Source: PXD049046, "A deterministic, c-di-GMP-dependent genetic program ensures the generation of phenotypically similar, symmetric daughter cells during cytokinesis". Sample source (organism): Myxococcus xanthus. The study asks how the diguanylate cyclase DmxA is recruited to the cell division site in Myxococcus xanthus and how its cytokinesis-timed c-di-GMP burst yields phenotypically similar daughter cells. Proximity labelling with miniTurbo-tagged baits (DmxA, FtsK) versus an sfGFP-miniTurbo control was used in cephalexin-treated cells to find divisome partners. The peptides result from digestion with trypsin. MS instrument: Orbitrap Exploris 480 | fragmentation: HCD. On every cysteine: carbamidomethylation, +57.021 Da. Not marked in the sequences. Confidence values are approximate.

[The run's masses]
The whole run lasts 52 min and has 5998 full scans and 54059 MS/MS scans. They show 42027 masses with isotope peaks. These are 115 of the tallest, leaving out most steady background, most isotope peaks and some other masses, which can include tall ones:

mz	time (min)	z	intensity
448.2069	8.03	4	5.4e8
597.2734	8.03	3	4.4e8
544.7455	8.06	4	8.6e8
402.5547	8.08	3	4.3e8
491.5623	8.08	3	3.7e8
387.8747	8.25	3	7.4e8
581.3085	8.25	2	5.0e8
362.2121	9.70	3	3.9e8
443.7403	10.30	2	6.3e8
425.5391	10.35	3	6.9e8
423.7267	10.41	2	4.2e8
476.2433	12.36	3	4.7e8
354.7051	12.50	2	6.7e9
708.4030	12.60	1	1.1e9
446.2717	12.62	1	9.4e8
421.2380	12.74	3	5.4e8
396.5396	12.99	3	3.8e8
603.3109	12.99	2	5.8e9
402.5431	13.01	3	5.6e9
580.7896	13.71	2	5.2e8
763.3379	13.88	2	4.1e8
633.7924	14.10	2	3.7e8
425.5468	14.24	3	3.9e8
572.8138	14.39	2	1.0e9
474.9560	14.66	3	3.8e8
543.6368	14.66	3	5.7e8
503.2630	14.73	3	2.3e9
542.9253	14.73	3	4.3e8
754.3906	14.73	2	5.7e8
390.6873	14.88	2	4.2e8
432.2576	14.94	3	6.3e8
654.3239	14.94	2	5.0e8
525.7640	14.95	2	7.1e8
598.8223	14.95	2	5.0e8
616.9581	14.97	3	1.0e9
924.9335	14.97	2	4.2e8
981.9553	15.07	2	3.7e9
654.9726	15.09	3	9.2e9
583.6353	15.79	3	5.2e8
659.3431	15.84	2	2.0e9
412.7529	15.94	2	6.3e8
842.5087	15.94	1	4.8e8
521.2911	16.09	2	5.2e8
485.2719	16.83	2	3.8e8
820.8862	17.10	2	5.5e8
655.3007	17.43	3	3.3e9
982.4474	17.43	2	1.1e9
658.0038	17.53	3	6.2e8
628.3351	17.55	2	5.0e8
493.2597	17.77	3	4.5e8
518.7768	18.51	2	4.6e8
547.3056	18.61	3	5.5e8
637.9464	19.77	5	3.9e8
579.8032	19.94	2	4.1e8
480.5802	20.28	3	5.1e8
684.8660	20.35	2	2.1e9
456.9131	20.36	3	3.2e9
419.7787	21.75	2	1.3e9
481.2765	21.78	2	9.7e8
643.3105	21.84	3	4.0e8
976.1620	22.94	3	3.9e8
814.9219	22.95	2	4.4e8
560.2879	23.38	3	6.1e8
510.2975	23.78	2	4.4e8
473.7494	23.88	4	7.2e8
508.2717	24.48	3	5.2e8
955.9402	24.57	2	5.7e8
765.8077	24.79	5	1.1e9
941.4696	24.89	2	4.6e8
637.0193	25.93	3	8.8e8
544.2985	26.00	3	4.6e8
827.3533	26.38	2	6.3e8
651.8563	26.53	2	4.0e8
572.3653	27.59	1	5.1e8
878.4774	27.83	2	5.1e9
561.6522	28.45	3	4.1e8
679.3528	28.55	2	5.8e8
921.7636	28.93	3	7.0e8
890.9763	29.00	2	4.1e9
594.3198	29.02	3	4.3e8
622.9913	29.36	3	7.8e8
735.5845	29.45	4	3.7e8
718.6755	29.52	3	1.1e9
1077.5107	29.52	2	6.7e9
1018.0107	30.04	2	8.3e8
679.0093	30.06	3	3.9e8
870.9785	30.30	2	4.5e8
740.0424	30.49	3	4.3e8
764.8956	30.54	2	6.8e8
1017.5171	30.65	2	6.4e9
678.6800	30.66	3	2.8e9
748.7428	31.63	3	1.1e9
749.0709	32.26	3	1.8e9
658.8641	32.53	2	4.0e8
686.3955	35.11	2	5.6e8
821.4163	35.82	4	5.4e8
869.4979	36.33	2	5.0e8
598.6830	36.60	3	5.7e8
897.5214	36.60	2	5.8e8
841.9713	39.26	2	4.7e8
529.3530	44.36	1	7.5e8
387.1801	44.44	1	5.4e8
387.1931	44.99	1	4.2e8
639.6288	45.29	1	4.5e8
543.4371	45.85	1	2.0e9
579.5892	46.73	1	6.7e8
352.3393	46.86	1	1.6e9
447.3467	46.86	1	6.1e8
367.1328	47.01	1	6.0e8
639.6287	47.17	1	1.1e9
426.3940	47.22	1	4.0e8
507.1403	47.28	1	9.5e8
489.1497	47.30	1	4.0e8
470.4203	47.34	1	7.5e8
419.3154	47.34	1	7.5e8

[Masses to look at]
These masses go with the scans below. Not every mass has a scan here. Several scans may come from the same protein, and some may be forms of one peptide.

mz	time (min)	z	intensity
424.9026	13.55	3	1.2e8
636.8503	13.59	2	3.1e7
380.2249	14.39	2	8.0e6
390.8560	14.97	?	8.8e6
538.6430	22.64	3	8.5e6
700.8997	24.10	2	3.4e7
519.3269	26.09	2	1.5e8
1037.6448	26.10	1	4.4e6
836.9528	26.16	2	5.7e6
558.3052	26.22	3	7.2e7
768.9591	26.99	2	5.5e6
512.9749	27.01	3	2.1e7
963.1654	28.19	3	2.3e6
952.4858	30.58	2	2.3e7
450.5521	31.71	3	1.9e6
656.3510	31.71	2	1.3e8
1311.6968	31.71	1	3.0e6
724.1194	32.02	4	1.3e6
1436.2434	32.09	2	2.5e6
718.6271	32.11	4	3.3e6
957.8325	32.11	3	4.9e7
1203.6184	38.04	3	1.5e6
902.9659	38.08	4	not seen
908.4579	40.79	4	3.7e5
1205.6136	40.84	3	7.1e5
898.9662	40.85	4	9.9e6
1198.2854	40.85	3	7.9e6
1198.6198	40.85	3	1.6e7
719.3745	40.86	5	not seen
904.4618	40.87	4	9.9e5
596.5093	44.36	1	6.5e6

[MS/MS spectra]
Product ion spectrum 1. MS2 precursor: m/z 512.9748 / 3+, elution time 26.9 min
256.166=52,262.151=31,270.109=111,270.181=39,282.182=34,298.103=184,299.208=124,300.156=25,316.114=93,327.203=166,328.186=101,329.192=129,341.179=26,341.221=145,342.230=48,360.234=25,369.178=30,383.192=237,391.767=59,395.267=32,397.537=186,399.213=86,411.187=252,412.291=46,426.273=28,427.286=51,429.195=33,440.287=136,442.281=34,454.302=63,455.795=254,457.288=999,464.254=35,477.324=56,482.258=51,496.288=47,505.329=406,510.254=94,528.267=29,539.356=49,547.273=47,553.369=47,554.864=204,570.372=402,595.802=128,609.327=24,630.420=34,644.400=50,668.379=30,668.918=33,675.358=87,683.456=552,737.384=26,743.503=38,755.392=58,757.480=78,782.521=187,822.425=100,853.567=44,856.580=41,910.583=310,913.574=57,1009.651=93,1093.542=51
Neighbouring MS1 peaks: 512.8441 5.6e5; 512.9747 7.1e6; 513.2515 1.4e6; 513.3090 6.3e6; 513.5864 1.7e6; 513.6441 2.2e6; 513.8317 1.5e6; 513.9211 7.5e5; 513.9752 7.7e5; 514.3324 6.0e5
Hits: {"EADLVVGAVLIPGRK": 0.99}
Ion assignments:
- 256.166: internal VVG
- 298.103: b3-H2O
- 300.156: internal ADL
- 316.114: b3
- 327.203: internal VVGA
- 328.186: internal DLV
- 341.221: internal GAVL
- 342.230: y6(2+)
- 360.234: y3
- 391.767: y7(2+)
- 411.187: b4-H2O
- 427.286: y8(2+)
- 429.195: b4
- 455.795: y9(2+)
- 457.288: y4
- 505.329: y10(2+)
- 510.254: b5-H2O
- 528.267: b5
- 554.864: y11(2+)
- 570.372: y5
- 609.327: b6-H2O
- 668.918: y13(2+)
- 683.456: y6
- 737.384: b8-H2O
- 755.392: b8
- 782.521: y7
- 853.567: y8
- 910.583: y9
- 1009.651: y10

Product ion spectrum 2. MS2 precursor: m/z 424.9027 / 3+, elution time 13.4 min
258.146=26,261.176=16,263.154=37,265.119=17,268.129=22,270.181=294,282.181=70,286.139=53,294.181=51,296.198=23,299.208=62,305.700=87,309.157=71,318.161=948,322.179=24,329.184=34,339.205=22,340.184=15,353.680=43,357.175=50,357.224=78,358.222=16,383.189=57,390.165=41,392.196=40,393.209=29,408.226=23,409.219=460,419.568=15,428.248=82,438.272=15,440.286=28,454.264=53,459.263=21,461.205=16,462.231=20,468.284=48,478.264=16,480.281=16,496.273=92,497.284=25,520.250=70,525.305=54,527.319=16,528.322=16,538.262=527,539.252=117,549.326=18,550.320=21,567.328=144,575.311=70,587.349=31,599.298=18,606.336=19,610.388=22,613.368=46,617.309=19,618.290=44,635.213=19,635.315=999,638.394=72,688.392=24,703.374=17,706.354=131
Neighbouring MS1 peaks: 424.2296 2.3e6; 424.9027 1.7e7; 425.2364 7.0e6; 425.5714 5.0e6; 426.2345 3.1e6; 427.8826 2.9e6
Hits: {"VKEPIAPEYAR": 0.99}
Ion assignments:
- 258.146: internal KE
- 282.181: internal PIA
- 309.157: y5-H2O(2+)
- 318.161: y5(2+)
- 339.205: b3-H2O
- 340.184: b3-NH3
- 353.680: y6(2+)
- 390.165: internal PEY
- 392.196: y3-NH3
- 409.219: y3
- 454.264: b4
- 461.205: internal APEY
- 468.284: internal KEPI
- 520.250: y4-H2O
- 538.262: y4
- 550.320: b5-NH3
- 617.309: y5-H2O
- 618.290: y5-NH3
- 635.315: y5
- 706.354: y6

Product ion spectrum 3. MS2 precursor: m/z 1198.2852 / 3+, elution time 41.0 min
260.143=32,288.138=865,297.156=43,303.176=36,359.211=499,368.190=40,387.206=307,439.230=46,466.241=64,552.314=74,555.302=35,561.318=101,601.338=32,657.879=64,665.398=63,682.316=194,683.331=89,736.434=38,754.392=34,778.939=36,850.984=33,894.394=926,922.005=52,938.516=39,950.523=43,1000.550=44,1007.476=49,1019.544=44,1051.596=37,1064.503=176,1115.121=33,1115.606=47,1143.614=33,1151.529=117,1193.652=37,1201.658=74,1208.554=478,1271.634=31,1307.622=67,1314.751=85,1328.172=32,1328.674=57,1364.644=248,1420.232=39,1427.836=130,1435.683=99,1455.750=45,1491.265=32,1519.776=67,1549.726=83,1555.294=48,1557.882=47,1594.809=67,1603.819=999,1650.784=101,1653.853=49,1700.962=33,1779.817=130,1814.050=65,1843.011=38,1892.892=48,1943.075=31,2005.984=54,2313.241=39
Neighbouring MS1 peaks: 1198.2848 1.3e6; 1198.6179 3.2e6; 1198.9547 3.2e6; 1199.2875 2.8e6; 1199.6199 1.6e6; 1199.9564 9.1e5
Hits: {"VGMVPAGAAALIAAGHTVLIETNAGVGSGIPDSEYQR": 0.99}
Ion assignments:
- 260.143: a3
- 288.138: b3
- 297.156: internal PAGA
- 303.176: y2
- 359.211: a4
- 368.190: internal PAGAA
- 387.206: b4
- 439.230: internal PAGAAA
- 466.241: y3
- 555.302: b6
- 682.316: y5
- 754.392: b9
- 850.984: b19(2+)
- 894.394: y7
- 938.516: b11
- 1007.476: y8
- 1051.596: b12
- 1064.503: y9
- 1115.121: b24(2+)
- 1143.614: b25(2+)
- 1151.529: y10
- 1193.652: b14
- 1208.554: y11
- 1271.634: y25(2+)
- 1307.622: y12
- 1328.172: y26(2+)
- 1328.674: y26(2+) iso1
- 1364.644: y13
- 1420.232: y28(2+)
- 1435.683: y14
- 1455.750: y29(2+)
- 1491.265: y30(2+)
- 1519.776: y31(2+)
- 1549.726: y15
- 1555.294: y32(2+)
- 1594.809: y33-H2O(2+)
- 1603.819: y33(2+)
- 1650.784: y16
- 1700.962: b19
- 1779.817: y17
- 1814.050: b20
- 1892.892: y18
- 1943.075: b21
- 2005.984: y19

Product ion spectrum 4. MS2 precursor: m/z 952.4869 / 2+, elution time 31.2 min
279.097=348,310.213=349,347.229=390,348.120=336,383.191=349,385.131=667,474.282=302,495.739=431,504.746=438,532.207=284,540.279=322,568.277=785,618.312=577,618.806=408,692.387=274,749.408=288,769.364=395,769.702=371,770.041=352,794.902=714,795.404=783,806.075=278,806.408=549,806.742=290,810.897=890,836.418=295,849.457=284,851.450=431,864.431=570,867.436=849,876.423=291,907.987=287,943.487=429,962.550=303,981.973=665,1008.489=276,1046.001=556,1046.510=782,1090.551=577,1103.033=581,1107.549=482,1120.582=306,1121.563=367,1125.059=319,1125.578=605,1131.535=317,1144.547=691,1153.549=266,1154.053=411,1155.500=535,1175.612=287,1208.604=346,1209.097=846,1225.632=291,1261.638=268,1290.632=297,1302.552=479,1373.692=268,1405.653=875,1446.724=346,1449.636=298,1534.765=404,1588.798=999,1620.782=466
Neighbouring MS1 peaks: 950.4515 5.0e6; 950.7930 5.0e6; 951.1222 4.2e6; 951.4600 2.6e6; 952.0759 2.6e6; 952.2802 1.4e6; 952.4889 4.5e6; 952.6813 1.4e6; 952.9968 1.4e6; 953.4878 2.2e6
Hits: {"VAVGMGAEVTIIDVNMER": 0.60}
Ion assignments:
- 867.436: y16(2+)
- 876.423: y7
- 943.487: precursor-H2O(2+)
- 1090.551: y9
- 1446.724: y13

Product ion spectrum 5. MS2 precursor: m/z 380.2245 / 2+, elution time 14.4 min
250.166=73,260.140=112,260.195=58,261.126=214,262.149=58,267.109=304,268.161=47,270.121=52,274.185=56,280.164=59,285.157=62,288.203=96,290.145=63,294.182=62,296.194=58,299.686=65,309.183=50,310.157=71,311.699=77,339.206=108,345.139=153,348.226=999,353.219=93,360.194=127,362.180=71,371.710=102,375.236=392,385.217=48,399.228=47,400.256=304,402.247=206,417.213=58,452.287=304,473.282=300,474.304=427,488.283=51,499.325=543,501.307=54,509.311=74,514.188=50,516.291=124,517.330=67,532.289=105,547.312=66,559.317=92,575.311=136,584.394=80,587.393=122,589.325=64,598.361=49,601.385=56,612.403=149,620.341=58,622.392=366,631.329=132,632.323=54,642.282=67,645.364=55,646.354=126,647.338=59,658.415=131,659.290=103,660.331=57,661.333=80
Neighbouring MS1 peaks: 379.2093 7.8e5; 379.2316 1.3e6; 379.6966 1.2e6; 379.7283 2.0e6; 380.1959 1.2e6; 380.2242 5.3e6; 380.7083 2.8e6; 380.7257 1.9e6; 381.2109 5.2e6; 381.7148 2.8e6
Hits: {"M[Oxidation]IVGVPK": 0.98}
Ion assignments:
- 250.166: y5(2+)
- 261.126: b2
- 296.194: b3-CH4SO
- 348.226: precursor-CH4SO(2+)
- 353.219: b4-CH4SO
- 360.194: b3
- 371.710: precursor-NH3(2+)
- 400.256: y4
- 417.213: b4
- 452.287: b5-CH4SO
- 499.325: y5
- 516.291: b5
- 612.403: y6

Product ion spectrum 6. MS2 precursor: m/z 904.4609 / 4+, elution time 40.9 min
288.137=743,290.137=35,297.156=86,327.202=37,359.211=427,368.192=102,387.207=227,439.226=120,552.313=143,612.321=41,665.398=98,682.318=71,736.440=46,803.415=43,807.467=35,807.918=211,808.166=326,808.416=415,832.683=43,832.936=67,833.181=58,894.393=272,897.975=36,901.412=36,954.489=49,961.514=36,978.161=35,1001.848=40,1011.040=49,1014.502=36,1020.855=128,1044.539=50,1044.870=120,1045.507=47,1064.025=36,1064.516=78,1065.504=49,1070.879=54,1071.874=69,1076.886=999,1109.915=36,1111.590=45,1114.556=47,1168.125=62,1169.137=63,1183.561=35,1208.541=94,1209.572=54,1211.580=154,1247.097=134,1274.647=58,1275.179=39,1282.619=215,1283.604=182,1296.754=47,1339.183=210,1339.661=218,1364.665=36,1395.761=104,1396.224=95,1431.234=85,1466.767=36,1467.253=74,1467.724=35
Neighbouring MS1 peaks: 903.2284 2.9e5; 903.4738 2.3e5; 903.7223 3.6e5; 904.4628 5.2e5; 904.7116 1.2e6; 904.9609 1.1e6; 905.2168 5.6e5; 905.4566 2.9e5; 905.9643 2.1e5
Compared with scan 3, the neutral mass is about 21.98 Da heavier. Shared peaks include that scan's b3, b4, y5, y7, y9, y11 and y13. Shifted by that mass, divided by the ion's charge: that scan's y25(2+) to 1282.619, y26(2+) to 1339.183, y28(2+) to 1431.234, y29(2+) to 1466.767.
Hits: {"VGMVPAGAAALIAAGHTVLIETNAGVGSGIPDSEYQR with a sodium ion in place of a proton (+21.982 Da); the site is not settled": 0.90}
Ion assignments:
- 288.137: b3
- 297.156: internal PAGA
- 327.202: internal AAAL
- 359.211: a4
- 368.192: internal PAGAA
- 387.207: b4
- 612.321: b7
- 682.318: y5
- 832.683: y34(4+)
- 832.936: y34(4+) iso1
- 833.181: y34(4+) iso2
- 894.393: y7
- 901.412: y17(2+)
- 954.489: y28(3+)
- 978.161: y29(3+)
- 1001.848: y30(3+)
- 1014.502: y19(2+)
- 1020.855: y31(3+)
- 1044.539: y32(3+)
- 1044.870: y32(3+) iso1
- 1064.025: y20(2+)
- 1064.516: y9
- 1076.886: y33(3+)
- 1109.915: y34(3+)
- 1114.556: y21(2+)
- 1208.541: y11
- 1211.580: y23(2+)
- 1247.097: y24(2+)
- 1282.619: y25(2+)
- 1339.183: y26(2+)
- 1364.665: y13
- 1431.234: y28(2+)
- 1466.767: y29(2+)
- 1467.253: b32(2+)

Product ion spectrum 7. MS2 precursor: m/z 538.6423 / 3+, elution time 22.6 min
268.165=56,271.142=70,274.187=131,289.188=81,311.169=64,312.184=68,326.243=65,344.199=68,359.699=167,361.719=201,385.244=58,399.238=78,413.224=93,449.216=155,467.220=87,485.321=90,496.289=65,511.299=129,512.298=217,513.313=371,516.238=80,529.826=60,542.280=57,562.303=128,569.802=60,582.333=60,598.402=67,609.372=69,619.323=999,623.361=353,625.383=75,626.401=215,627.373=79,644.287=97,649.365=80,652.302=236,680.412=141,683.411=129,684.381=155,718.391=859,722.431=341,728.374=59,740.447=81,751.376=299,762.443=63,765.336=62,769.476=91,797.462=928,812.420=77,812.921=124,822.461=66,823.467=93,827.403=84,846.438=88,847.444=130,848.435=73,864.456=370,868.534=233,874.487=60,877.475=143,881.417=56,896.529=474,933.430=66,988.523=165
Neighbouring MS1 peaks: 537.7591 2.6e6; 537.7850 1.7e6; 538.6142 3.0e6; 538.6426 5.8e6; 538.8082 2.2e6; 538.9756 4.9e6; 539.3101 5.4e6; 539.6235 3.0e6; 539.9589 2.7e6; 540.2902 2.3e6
Hits: {"GRVTVIGGGVVGLCAAK": 0.99}
Ion assignments:
- 271.142: internal GGGV
- 289.188: y3
- 359.699: y7(2+)
- 361.719: b8-H2O(2+)
- 399.238: b9(2+)
- 449.216: y4
- 485.321: a5
- 496.289: b5-NH3
- 513.313: b5
- 562.303: y5
- 598.402: a6
- 609.372: b6-NH3
- 619.323: y6
- 626.401: b6
- 683.411: b7
- 718.391: y7
- 722.431: b8-H2O
- 740.447: b8
- 797.462: b9
- 868.534: a10
- 874.487: y9
- 896.529: b10
- 988.523: y11
Probably mixed in: VIIVDGASFR [z=2] - b3 326.243, y6 652.302, y7 751.376, y8 864.456

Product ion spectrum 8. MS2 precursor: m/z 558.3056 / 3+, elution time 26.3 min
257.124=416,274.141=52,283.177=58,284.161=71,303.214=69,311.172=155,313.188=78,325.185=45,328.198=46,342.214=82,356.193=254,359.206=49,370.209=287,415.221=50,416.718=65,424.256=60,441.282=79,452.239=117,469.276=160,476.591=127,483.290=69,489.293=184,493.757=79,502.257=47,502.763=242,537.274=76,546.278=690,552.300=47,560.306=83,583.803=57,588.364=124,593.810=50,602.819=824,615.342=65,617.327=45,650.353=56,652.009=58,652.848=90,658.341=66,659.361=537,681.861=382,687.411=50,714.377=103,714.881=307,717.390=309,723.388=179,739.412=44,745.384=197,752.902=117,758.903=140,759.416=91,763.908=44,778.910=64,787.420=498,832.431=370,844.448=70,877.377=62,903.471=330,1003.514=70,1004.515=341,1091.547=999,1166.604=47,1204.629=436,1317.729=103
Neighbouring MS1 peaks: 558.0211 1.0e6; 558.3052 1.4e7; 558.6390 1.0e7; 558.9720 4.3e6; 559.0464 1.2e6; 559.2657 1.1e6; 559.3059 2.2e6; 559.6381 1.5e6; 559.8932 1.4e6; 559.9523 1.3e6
Hits: {"VGAQIISTADEVWKR": 0.99}
Ion assignments:
- 257.124: internal GAQ
- 303.214: y2
- 313.188: internal AQI
- 328.198: a4
- 356.193: b4
- 359.206: y5(2+)
- 370.209: internal GAQI
- 416.718: y6(2+)
- 441.282: a5
- 452.239: y7(2+)
- 469.276: b5
- 489.293: y3
- 493.757: y8-H2O(2+)
- 502.763: y8(2+)
- 537.274: y9-H2O(2+)
- 546.278: y9(2+)
- 552.300: precursor-H2O(3+)
- 588.364: y4
- 593.810: y10-H2O(2+)
- 602.819: y10(2+)
- 650.353: y11-H2O(2+)
- 659.361: y11(2+)
- 714.377: y12-H2O(2+)
- 714.881: y12-NH3(2+)
- 723.388: y12(2+)
- 758.903: y13(2+)
- 778.910: y14-NH3(2+)
- 787.420: y14(2+)
- 832.431: y6
- 903.471: y7
- 1004.515: y8
- 1091.547: y9
- 1166.604: b12-H2O
- 1204.629: y10
- 1317.729: y11

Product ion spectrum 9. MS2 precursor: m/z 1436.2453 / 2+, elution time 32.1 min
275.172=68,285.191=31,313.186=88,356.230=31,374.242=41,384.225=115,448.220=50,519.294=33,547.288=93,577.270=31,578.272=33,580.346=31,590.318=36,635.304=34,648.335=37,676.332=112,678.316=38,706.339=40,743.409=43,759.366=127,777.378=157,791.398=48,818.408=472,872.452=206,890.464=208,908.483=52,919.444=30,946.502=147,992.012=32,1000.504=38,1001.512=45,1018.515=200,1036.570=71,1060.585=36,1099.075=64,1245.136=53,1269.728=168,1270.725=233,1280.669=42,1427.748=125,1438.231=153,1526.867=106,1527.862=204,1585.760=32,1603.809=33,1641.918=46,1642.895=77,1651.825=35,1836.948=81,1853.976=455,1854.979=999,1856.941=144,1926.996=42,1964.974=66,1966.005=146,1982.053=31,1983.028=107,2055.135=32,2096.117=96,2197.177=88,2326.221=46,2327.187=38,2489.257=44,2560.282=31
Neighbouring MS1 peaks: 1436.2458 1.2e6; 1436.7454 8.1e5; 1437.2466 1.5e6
Hits: {"AAAVAYETLQPDDGSLPLLKPMSEVAGK": 0.99}
Ion assignments:
- 275.172: y3
- 285.191: a4
- 313.186: b4
- 356.230: y4-H2O
- 374.242: y4
- 384.225: b5
- 519.294: a6
- 547.288: b6
- 590.318: y6
- 648.335: a7
- 676.332: b7
- 759.366: b8-H2O
- 777.378: b8
- 818.408: y8
- 872.452: b9-H2O
- 890.464: b9
- 946.502: y9
- 1000.504: b10-H2O
- 1001.512: b10-H2O iso1
- 1018.515: b10
- 1269.728: y12
- 1270.725: y12 iso1
- 1427.748: precursor-NH3(2+)
- 1526.867: y15
- 1585.760: b16-NH3
- 1836.948: y18-NH3
- 1853.976: y18
- 1854.979: y18 iso1
- 1982.053: y19

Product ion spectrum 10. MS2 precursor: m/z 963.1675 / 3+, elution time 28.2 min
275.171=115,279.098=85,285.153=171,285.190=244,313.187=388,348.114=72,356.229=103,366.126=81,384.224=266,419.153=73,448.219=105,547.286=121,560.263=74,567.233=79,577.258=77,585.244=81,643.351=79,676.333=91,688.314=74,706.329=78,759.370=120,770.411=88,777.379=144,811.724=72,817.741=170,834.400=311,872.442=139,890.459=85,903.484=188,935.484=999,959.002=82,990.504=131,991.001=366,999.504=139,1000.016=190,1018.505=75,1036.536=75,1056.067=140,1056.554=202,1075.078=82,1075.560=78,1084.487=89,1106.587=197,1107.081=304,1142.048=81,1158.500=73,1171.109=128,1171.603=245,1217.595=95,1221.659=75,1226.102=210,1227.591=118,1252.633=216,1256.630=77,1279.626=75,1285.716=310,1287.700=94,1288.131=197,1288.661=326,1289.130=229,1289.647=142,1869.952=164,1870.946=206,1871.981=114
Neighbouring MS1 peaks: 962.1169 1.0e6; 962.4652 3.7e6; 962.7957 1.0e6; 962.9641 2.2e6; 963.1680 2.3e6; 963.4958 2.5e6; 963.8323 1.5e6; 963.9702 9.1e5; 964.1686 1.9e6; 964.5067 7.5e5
Compared with scan 9, the neutral mass is about 16.00 Da heavier. Recurring here: that scan's b4, b5, b6, b7, b8, b9, b10 and y3. Moved by the same mass: that scan's y8 to 834.400, y12 to 1285.716, y18 to 1869.952.
Hits: {"AAAVAYETLQPDDGSLPLLKPM[Oxidation]SEVAGK": 0.90}
Ion assignments:
- 275.171: y3
- 285.190: a4
- 313.187: b4
- 356.229: y4-H2O
- 384.224: b5
- 547.286: b6
- 643.351: y12(2+)
- 676.333: b7
- 759.370: b8-H2O
- 777.379: b8
- 834.400: y8
- 872.442: b9-H2O
- 890.459: b9
- 903.484: y18-CH4SO(2+)
- 935.484: y18(2+)
- 990.504: y19-H2O(2+)
- 991.001: y19-NH3(2+)
- 999.504: y19(2+)
- 1018.505: b10
- 1056.067: y20(2+)
- 1106.587: y21(2+)
- 1107.081: y21(2+) iso1
- 1171.109: y22(2+)
- 1171.603: y22(2+) iso1
- 1252.633: y23(2+)
- 1279.626: y24-NH3(2+)
- 1285.716: y12
- 1288.131: y24(2+)
- 1869.952: y18
- 1870.946: y18 iso1

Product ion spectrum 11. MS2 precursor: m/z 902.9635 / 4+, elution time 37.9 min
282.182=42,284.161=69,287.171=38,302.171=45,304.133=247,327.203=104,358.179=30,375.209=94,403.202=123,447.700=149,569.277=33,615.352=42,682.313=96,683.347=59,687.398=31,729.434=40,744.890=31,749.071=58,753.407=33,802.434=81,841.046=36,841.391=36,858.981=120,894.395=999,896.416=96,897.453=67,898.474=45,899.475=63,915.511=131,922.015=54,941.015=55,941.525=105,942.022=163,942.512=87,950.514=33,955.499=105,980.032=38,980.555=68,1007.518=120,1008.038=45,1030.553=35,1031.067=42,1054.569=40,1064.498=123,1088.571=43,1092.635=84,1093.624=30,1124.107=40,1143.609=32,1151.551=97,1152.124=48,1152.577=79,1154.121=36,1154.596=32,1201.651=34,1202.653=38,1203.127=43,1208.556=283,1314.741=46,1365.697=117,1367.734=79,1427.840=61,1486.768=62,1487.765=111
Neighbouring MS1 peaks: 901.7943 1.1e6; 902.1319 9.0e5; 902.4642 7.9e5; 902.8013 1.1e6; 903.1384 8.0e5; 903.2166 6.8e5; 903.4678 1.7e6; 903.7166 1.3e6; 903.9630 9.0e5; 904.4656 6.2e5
Compared with scan 3, the neutral mass is about 15.99 Da heavier. Recurring here: scan 3's y5, y7, y9, y10 and y11. Moved by the same mass, divided by the ion's charge: scan 3's b3 to 304.133, b4 to 403.202, b19(2+) to 858.981.
Hits: {"VGM[Oxidation]VPAGAAALIAAGHTVLIETNAGVGSGIPDSEYQR": 0.90}
Ion assignments:
- 304.133: b3
- 327.203: internal AAAL
- 375.209: a4
- 403.202: b4
- 447.700: y7(2+)
- 682.313: y5
- 802.434: b18(2+)
- 858.981: b19(2+)
- 894.395: y7
- 898.474: precursor-H2O(4+)
- 915.511: b20(2+)
- 980.032: b21(2+)
- 1030.553: b22(2+)
- 1064.498: y9
- 1151.551: y10
- 1208.556: y11
- 1486.768: b17-H2O
- 1487.765: b17-H2O iso1

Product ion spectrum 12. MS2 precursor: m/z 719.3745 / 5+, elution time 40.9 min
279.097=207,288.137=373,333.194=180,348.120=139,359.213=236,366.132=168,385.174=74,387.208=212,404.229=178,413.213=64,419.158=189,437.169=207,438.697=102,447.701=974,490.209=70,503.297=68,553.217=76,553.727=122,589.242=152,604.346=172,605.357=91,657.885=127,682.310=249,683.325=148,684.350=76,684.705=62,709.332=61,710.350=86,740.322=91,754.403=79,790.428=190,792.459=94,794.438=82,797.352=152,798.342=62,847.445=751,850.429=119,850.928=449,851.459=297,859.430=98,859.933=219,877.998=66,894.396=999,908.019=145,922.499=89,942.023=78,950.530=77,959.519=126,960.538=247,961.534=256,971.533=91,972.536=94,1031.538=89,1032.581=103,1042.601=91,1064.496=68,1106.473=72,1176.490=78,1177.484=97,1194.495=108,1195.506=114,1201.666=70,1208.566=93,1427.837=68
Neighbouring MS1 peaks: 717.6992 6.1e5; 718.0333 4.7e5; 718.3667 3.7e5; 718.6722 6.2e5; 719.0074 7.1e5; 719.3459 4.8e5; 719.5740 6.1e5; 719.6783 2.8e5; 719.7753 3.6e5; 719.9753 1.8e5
Same neutral mass as scan 3, at another charge and at about the same time. Shared peaks include scan 3's b3, b4, b9, y5, y7, y9 and y11.
Hits: {"VGMVPAGAAALIAAGHTVLIETNAGVGSGIPDSEYQR": 0.90}
Ion assignments:
- 288.137: b3
- 359.213: a4
- 387.208: b4
- 438.697: y7-H2O(2+)
- 447.701: y7(2+)
- 682.310: y5
- 709.332: y14-H2O(2+)
- 754.403: b9
- 794.438: b18(2+)
- 797.352: y6
- 894.396: y7
- 1064.496: y9
- 1208.566: y11
Probably mixed in: YDSAPATDGSGTALGWTVAWK [z=3] - b2 279.097, y2 333.194, b3 366.132, y3 404.229, b4 437.169, y4 503.297, y5 604.346, y6 790.428, y7 847.445, y8 960.538, b13 1194.495

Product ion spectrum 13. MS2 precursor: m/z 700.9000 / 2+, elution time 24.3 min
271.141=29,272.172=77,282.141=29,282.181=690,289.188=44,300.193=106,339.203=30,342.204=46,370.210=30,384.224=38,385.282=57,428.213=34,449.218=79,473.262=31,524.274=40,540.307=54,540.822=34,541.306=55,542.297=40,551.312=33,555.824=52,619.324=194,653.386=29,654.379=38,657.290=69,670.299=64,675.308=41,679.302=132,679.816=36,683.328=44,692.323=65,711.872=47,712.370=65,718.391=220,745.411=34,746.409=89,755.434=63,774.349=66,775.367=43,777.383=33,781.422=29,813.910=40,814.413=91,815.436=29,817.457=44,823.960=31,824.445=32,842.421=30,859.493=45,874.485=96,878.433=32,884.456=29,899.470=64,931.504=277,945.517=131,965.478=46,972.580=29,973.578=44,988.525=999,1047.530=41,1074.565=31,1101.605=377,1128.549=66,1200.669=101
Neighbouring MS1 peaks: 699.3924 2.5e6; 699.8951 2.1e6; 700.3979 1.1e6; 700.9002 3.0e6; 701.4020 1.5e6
Compared with scan 7, the neutral mass is about 213.12 Da lighter. The peaks in common include scan 7's y3, y4, y6, y7, y9 and y11. Moved by the same mass: scan 7's b5 to 300.193 (b3 here).
Hits: {"VTVIGGGVVGLCAAK": 0.99}
Ion assignments:
- 271.141: internal GGGV
- 282.181: b3-H2O
- 289.188: y3
- 300.193: b3
- 449.218: y4
- 551.312: y12(2+)
- 619.324: y6
- 718.391: y7
- 817.457: y8
- 874.485: y9
- 931.504: y10
- 988.525: y11
- 1101.605: y12
- 1200.669: y13

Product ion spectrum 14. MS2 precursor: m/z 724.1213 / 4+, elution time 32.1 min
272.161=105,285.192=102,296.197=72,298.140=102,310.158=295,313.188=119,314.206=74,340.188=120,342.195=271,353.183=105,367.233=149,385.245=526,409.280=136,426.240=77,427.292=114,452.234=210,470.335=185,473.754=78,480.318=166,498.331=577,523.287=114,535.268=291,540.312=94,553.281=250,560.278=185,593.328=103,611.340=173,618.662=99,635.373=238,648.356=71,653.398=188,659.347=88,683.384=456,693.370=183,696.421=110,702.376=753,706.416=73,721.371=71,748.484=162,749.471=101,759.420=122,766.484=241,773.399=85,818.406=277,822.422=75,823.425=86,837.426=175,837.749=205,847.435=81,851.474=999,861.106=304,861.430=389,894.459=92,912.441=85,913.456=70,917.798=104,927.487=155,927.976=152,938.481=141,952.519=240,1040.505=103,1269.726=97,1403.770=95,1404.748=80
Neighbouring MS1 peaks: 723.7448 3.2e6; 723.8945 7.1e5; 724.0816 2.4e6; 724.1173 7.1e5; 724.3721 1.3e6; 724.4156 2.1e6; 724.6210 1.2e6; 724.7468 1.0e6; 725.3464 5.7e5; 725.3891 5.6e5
Hits: {"AAAVAYETLQPDDGSLPLLKPMSEVAGK with a sodium ion in place of a proton (+21.982 Da); the site is not settled": 0.40}
Ion assignments:
- 285.192: a4
- 313.188: b4
- 473.754: y9(2+)
- 618.662: y18(3+)
- 635.373: y12(2+)
- 683.384: y13-NH3(2+)
- 818.406: y8
- 837.426: y23(3+)
- 861.106: y24(3+)
- 912.441: b9
- 917.798: y26(3+)
- 927.487: y18(2+)
- 1040.505: b10
- 1269.726: y12

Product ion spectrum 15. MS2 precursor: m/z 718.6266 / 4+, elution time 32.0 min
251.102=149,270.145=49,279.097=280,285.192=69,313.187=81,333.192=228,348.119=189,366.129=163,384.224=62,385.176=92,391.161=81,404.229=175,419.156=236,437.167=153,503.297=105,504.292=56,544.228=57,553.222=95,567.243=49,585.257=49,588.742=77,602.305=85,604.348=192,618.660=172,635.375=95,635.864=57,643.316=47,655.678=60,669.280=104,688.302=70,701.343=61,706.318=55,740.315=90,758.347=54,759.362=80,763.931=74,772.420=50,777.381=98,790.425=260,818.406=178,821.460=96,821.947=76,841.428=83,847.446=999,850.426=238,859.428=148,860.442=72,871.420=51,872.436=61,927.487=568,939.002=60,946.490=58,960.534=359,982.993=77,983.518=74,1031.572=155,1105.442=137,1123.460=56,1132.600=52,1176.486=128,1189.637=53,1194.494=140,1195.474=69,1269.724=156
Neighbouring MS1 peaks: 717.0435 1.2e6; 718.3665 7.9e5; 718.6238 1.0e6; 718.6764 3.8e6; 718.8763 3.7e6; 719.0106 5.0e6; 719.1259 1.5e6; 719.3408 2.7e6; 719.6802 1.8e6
Same neutral mass as scan 9, at another charge and at about the same time. The peaks in common include that scan's b4, b5, b8, y8 and y12.
Hits: {"AAAVAYETLQPDDGSLPLLKPMSEVAGK": 0.90}
Ion assignments:
- 285.192: a4
- 313.187: b4
- 384.224: b5
- 618.660: y18(3+)
- 759.362: b8-H2O
- 763.931: y15(2+)
- 777.381: b8
- 818.406: y8
- 927.487: y18(2+)
- 1269.724: y12
Probably mixed in: YDSAPATDGSGTALGWTVAWK [z=3] - b2 279.097, y2 333.192, b3 366.129, y3 404.229, b4 437.167, y4 503.297, y5 604.348, y6 790.425, y7 847.446, y8 960.534, y9 1031.572, b12 1123.460, y11 1189.637, b13 1194.494

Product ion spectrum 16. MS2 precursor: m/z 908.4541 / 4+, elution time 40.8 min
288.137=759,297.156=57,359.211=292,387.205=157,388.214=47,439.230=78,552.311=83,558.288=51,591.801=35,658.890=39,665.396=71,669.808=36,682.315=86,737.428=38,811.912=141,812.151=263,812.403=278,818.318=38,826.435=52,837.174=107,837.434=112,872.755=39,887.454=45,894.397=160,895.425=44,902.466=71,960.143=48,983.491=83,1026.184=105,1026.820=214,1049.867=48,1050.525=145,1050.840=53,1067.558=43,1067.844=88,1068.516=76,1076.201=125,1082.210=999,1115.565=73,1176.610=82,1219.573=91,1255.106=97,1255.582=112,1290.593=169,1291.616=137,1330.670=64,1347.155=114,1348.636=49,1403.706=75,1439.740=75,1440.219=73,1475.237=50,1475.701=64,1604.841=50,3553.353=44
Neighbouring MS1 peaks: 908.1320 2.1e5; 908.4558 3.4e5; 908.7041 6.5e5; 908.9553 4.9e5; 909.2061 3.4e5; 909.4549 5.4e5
Hits: {"VGMVPAGAAALIAAGHTVLIETNAGVGSGIPDSEYQR with a potassium ion in place of a proton (+37.956 Da) (unlocalised)": 0.40}
Ion assignments:
- 288.137: b3
- 297.156: internal PAGA
- 359.211: a4
- 387.205: b4
- 439.230: internal PAGAAA
- 682.315: y5
- 894.397: y7
- 983.491: y29(3+)
- 1026.184: y31(3+)
- 1049.867: y32(3+)
- 1082.210: y33(3+)
- 1219.573: y23(2+)
- 1255.106: y24(2+)
- 1290.593: y25(2+)
- 1347.155: y26(2+)
- 1403.706: y27(2+)
- 1475.237: b32(2+)

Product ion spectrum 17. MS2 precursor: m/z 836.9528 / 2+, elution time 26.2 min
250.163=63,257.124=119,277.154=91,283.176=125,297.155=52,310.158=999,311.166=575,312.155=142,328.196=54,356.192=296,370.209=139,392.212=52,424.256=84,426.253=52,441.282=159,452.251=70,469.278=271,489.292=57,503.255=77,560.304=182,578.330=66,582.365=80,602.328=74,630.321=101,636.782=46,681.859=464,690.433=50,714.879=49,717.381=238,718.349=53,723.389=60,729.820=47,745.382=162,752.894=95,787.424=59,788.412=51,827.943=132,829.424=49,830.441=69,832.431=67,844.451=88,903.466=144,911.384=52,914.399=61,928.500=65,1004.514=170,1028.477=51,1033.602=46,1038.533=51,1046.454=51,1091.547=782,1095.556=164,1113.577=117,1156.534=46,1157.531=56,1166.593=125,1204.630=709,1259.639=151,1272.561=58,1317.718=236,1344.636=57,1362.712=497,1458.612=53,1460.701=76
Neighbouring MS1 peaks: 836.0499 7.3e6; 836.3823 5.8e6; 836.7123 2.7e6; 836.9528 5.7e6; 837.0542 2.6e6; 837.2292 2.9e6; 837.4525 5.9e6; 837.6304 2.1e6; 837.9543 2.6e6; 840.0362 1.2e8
Same neutral mass as scan 8, in a different charge state and at about the same time. Recurring here: scan 8's y6, y7, y8, y9, y10, y11, y12(2+) and y14(2+).
Hits: {"VGAQIISTADEVWKR": 0.99}
Ion assignments:
- 257.124: internal GAQ
- 328.196: a4
- 356.192: b4
- 370.209: internal GAQI
- 441.282: a5
- 452.251: b5-NH3
- 469.278: b5
- 489.292: y3
- 582.365: b6
- 714.879: y12-NH3(2+)
- 723.389: y12(2+)
- 787.424: y14(2+)
- 827.943: precursor-H2O(2+)
- 832.431: y6
- 903.466: y7
- 1004.514: y8
- 1091.547: y9
- 1204.630: y10
- 1317.718: y11
Probably mixed in: LVGGSPANFLDVGGGANK [z=2] - y6 503.255, y7 602.328, y9 830.441, y13 1259.639, y16 1460.701

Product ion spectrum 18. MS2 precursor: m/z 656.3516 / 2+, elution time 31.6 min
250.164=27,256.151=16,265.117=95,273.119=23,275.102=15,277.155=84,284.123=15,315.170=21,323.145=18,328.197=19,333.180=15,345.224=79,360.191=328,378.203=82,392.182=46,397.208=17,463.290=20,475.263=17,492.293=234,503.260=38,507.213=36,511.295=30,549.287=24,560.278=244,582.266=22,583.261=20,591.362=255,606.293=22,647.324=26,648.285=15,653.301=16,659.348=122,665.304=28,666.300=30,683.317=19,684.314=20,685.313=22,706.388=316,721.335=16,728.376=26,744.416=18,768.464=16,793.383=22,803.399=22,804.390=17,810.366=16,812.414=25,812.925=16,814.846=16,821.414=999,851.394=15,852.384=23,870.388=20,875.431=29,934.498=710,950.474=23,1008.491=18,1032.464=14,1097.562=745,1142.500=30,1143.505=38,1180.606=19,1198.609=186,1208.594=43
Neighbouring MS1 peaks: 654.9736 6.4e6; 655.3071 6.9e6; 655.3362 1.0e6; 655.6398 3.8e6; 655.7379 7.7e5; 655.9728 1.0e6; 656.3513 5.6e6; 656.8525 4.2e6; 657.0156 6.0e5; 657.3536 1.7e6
Hits: {"LTYLDDVFLGR": 0.99}
Ion assignments:
- 265.117: internal TY
- 277.155: internal YL
- 328.197: y3-NH3
- 345.224: y3
- 360.191: b3-H2O
- 378.203: b3
- 392.182: internal YLD
- 475.263: y4-NH3
- 492.293: y4
- 549.287: y9(2+)
- 591.362: y5
- 706.388: y6
- 721.335: b6
- 803.399: y7-H2O
- 804.390: y7-NH3
- 821.414: y7
- 934.498: y8
- 1097.562: y9
- 1180.606: y10-H2O
- 1198.609: y10
Probably mixed in: NAHSATTWSGQYVGGAEAR [z=3] - b3 323.145, y5 503.260, y6 560.278, b6 582.266, y7 659.348, y9 950.474

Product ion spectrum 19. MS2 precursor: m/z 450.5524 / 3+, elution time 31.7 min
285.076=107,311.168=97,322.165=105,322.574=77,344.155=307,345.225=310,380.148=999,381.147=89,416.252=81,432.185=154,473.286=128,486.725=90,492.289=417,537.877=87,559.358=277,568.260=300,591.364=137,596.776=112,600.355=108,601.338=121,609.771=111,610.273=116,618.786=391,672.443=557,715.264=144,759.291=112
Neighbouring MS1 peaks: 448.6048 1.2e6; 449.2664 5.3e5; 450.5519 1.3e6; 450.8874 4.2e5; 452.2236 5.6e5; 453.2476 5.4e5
Relative to scan 18, the neutral mass is about 37.95 Da heavier. The peaks in common include scan 18's y3, y4 and y5. Moved by the same mass, divided by the ion's charge: that scan's b6 to 759.291, y9(2+) to 568.260.
Hits: {"LTYLDDVFLGR with a calcium ion in place of two protons (+37.947 Da) (unlocalised)": 0.90}
Ion assignments:
- 345.225: y3
- 486.725: y8(2+)
- 492.289: y4
- 568.260: y9(2+)
- 591.364: y5
- 609.771: y10-H2O(2+)
- 610.273: y10-NH3(2+)
- 618.786: y10(2+)
- 759.291: b6

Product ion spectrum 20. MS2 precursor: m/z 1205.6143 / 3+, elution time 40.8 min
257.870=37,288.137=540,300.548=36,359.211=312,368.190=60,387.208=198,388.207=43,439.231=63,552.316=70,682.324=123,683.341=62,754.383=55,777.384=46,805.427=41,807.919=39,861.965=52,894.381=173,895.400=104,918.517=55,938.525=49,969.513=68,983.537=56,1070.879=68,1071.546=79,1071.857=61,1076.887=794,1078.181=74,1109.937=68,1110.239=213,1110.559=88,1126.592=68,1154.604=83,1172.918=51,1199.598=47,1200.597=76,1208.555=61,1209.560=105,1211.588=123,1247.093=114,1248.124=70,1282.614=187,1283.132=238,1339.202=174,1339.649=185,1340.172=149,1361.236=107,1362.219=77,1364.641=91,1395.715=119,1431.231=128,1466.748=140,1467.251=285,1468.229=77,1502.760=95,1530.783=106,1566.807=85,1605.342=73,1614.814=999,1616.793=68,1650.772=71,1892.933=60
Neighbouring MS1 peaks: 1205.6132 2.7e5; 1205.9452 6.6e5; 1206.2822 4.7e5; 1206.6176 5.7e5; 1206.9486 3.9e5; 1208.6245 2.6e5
Same neutral mass and time as scan 6, whose y23(2+), y24(2+), y25(2+), y26(2+), y28(2+), y29(2+), y33(3+) and y34(3+) recur. So it is probably the same peptide, though this scan can't settle it alone.
Hits: unknown

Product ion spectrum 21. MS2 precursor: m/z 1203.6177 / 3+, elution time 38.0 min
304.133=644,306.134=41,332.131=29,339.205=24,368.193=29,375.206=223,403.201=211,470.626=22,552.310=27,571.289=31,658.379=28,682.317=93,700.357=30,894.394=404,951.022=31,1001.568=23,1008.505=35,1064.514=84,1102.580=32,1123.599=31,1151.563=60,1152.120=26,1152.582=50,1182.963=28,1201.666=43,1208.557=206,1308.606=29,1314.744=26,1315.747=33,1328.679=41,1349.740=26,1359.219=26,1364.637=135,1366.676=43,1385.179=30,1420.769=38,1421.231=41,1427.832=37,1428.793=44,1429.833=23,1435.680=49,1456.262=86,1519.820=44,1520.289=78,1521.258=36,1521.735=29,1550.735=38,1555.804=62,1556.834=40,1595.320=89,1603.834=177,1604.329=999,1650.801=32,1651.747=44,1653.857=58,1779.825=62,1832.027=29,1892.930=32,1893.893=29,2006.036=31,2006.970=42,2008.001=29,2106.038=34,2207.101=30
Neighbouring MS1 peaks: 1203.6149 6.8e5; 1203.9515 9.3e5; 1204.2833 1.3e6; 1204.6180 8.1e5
Same neutral mass as scan 11, in a different charge state and at about the same time. Recurring here: that scan's b3, b4, y5, y7, y9 and y11.
Hits: {"VGM[Oxidation]VPAGAAALIAAGHTVLIETNAGVGSGIPDSEYQR": 0.90}
Ion assignments:
- 304.133: b3
- 339.205: b4-CH4SO
- 368.193: internal PAGAA
- 375.206: a4
- 403.201: b4
- 571.289: b6
- 682.317: y5
- 894.394: y7
- 1064.514: y9
- 1102.580: y34(3+)
- 1208.557: y11
- 1349.740: b30-NH3(2+)
- 1364.637: y13
- 1435.680: y14
- 1595.320: y33-NH3(2+)
- 1603.834: b18
- 1650.801: y16
- 1653.857: b35(2+)
- 1779.825: y17
- 1892.930: y18

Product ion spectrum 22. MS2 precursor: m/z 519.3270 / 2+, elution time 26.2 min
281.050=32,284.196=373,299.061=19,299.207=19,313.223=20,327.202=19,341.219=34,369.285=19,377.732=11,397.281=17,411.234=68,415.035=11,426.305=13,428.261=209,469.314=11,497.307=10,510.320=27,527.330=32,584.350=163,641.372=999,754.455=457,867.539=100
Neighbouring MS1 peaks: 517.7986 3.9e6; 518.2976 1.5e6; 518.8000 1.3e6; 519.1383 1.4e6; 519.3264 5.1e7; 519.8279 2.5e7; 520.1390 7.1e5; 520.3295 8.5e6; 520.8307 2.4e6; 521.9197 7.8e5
Hits: {"GILLGGVPGVR": 0.99}
Ion assignments:
- 284.196: b3
- 327.202: internal LGGV
- 341.219: internal LLGG
- 369.285: a4
- 377.732: y8(2+)
- 397.281: b4
- 411.234: y4-NH3
- 428.261: y4
- 510.320: precursor-H2O(2+)
- 527.330: y5
- 584.350: y6
- 641.372: y7
- 754.455: y8
- 867.539: y9

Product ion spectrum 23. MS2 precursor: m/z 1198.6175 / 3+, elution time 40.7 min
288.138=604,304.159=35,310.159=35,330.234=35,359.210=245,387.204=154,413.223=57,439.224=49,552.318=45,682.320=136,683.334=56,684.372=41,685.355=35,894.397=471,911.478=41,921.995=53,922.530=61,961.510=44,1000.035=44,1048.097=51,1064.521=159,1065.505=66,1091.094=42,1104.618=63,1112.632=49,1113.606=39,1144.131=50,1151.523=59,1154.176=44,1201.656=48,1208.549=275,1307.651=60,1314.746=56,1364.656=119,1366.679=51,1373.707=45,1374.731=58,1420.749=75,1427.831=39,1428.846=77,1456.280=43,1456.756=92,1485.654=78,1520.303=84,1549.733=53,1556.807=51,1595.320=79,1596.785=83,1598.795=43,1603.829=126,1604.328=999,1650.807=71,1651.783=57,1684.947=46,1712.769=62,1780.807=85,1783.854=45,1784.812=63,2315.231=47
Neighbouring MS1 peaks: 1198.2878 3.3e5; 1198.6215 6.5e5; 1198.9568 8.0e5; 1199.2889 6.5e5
Hits: {"VGMVPAGAAALIAAGHTVLIETN[Deamidated]AGVGSGIPDSEYQR": 0.50, "VGMVPAGAAALIAAGHTVLIETNAGVGSGIPDSEYQR as its M+1 isotope": 0.10}
Ion assignments, assuming the first:
- 288.138: b3
- 359.210: a4
- 387.204: b4
- 682.320: y5
- 894.397: y7
- 1064.521: y9
- 1104.618: b13-H2O
- 1144.131: b25(2+)
- 1151.523: y10
- 1208.549: y11
- 1307.651: y12
- 1364.656: y13
- 1420.749: y28(2+)
- 1456.280: y29(2+)
- 1456.756: b32(2+)
- 1520.303: y31(2+)
- 1595.320: y33-H2O(2+)
- 1604.328: y33(2+)
- 1651.783: y16
- 1780.807: y17

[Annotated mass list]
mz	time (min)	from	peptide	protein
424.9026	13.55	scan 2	VKEPIAPEYAR	aldA
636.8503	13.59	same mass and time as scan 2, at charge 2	VKEPIAPEYAR	aldA
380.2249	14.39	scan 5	M[Oxidation]IVGVPK	aldA
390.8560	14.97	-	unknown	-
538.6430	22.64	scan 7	GRVTVIGGGVVGLCAAK	aldA
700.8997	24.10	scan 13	VTVIGGGVVGLCAAK	aldA
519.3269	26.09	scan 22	GILLGGVPGVR	aldA
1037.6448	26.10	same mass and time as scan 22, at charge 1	GILLGGVPGVR	aldA
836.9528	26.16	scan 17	VGAQIISTADEVWKR	aldA
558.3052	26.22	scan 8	VGAQIISTADEVWKR	aldA
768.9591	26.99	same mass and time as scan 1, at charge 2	EADLVVGAVLIPGRK	aldA
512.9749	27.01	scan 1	EADLVVGAVLIPGRK	aldA
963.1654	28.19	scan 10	AAAVAYETLQPDDGSLPLLKPM[Oxidation]SEVAGK	aldA
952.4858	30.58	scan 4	VAVGMGAEVTIIDVNMER (uncertain)	aldA, if the peptide is right
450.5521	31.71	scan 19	LTYLDDVFLGR with a calcium ion in place of two protons (+37.947 Da) (unlocalised)	aldA
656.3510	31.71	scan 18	LTYLDDVFLGR	aldA
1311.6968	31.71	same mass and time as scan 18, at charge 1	LTYLDDVFLGR	aldA
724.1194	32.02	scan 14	AAAVAYETLQPDDGSLPLLKPMSEVAGK with a sodium ion in place of a proton (+21.982 Da); the site is not settled (only a guess)	aldA, if the peptide is right
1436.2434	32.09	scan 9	AAAVAYETLQPDDGSLPLLKPMSEVAGK	aldA
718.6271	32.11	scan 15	AAAVAYETLQPDDGSLPLLKPMSEVAGK	aldA
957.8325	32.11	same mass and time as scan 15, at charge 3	AAAVAYETLQPDDGSLPLLKPMSEVAGK	aldA
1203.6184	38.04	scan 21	VGM[Oxidation]VPAGAAALIAAGHTVLIETNAGVGSGIPDSEYQR	aldA
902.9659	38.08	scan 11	VGM[Oxidation]VPAGAAALIAAGHTVLIETNAGVGSGIPDSEYQR	aldA
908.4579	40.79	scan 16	VGMVPAGAAALIAAGHTVLIETNAGVGSGIPDSEYQR with a potassium ion in place of a proton (+37.956 Da) (unlocalised) (only a guess)	aldA, if the peptide is right
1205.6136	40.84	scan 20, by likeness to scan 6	VGMVPAGAAALIAAGHTVLIETNAGVGSGIPDSEYQR and a sodium ion in place of a proton (+21.982 Da), position not fixed by the fragments	aldA
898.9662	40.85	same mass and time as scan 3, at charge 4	VGMVPAGAAALIAAGHTVLIETNAGVGSGIPDSEYQR	aldA
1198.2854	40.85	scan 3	VGMVPAGAAALIAAGHTVLIETNAGVGSGIPDSEYQR	aldA
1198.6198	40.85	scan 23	VGMVPAGAAALIAAGHTVLIETN[Deamidated]AGVGSGIPDSEYQR (only a guess)	aldA, if the peptide is right
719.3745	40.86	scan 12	VGMVPAGAAALIAAGHTVLIETNAGVGSGIPDSEYQR	aldA
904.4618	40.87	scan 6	VGMVPAGAAALIAAGHTVLIETNAGVGSGIPDSEYQR plus a sodium ion in place of a proton (+21.982 Da), site not determined	aldA
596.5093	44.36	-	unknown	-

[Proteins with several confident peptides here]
- Scans 1, 2, 3, 5, 6, 7, 8, 9, 10, 11, 12, 13, 15, 17, 18, 19, 21 and 22: 10 peptides of Alanine dehydrogenase (aldA, O68519). These scans cover residues 1-7, 16-67, 74-84, 113-140, 158-168, 170-186, 205-215 and 232-246 of its 374 residues. Scans 4, 14, 16 and 23 may belong here too.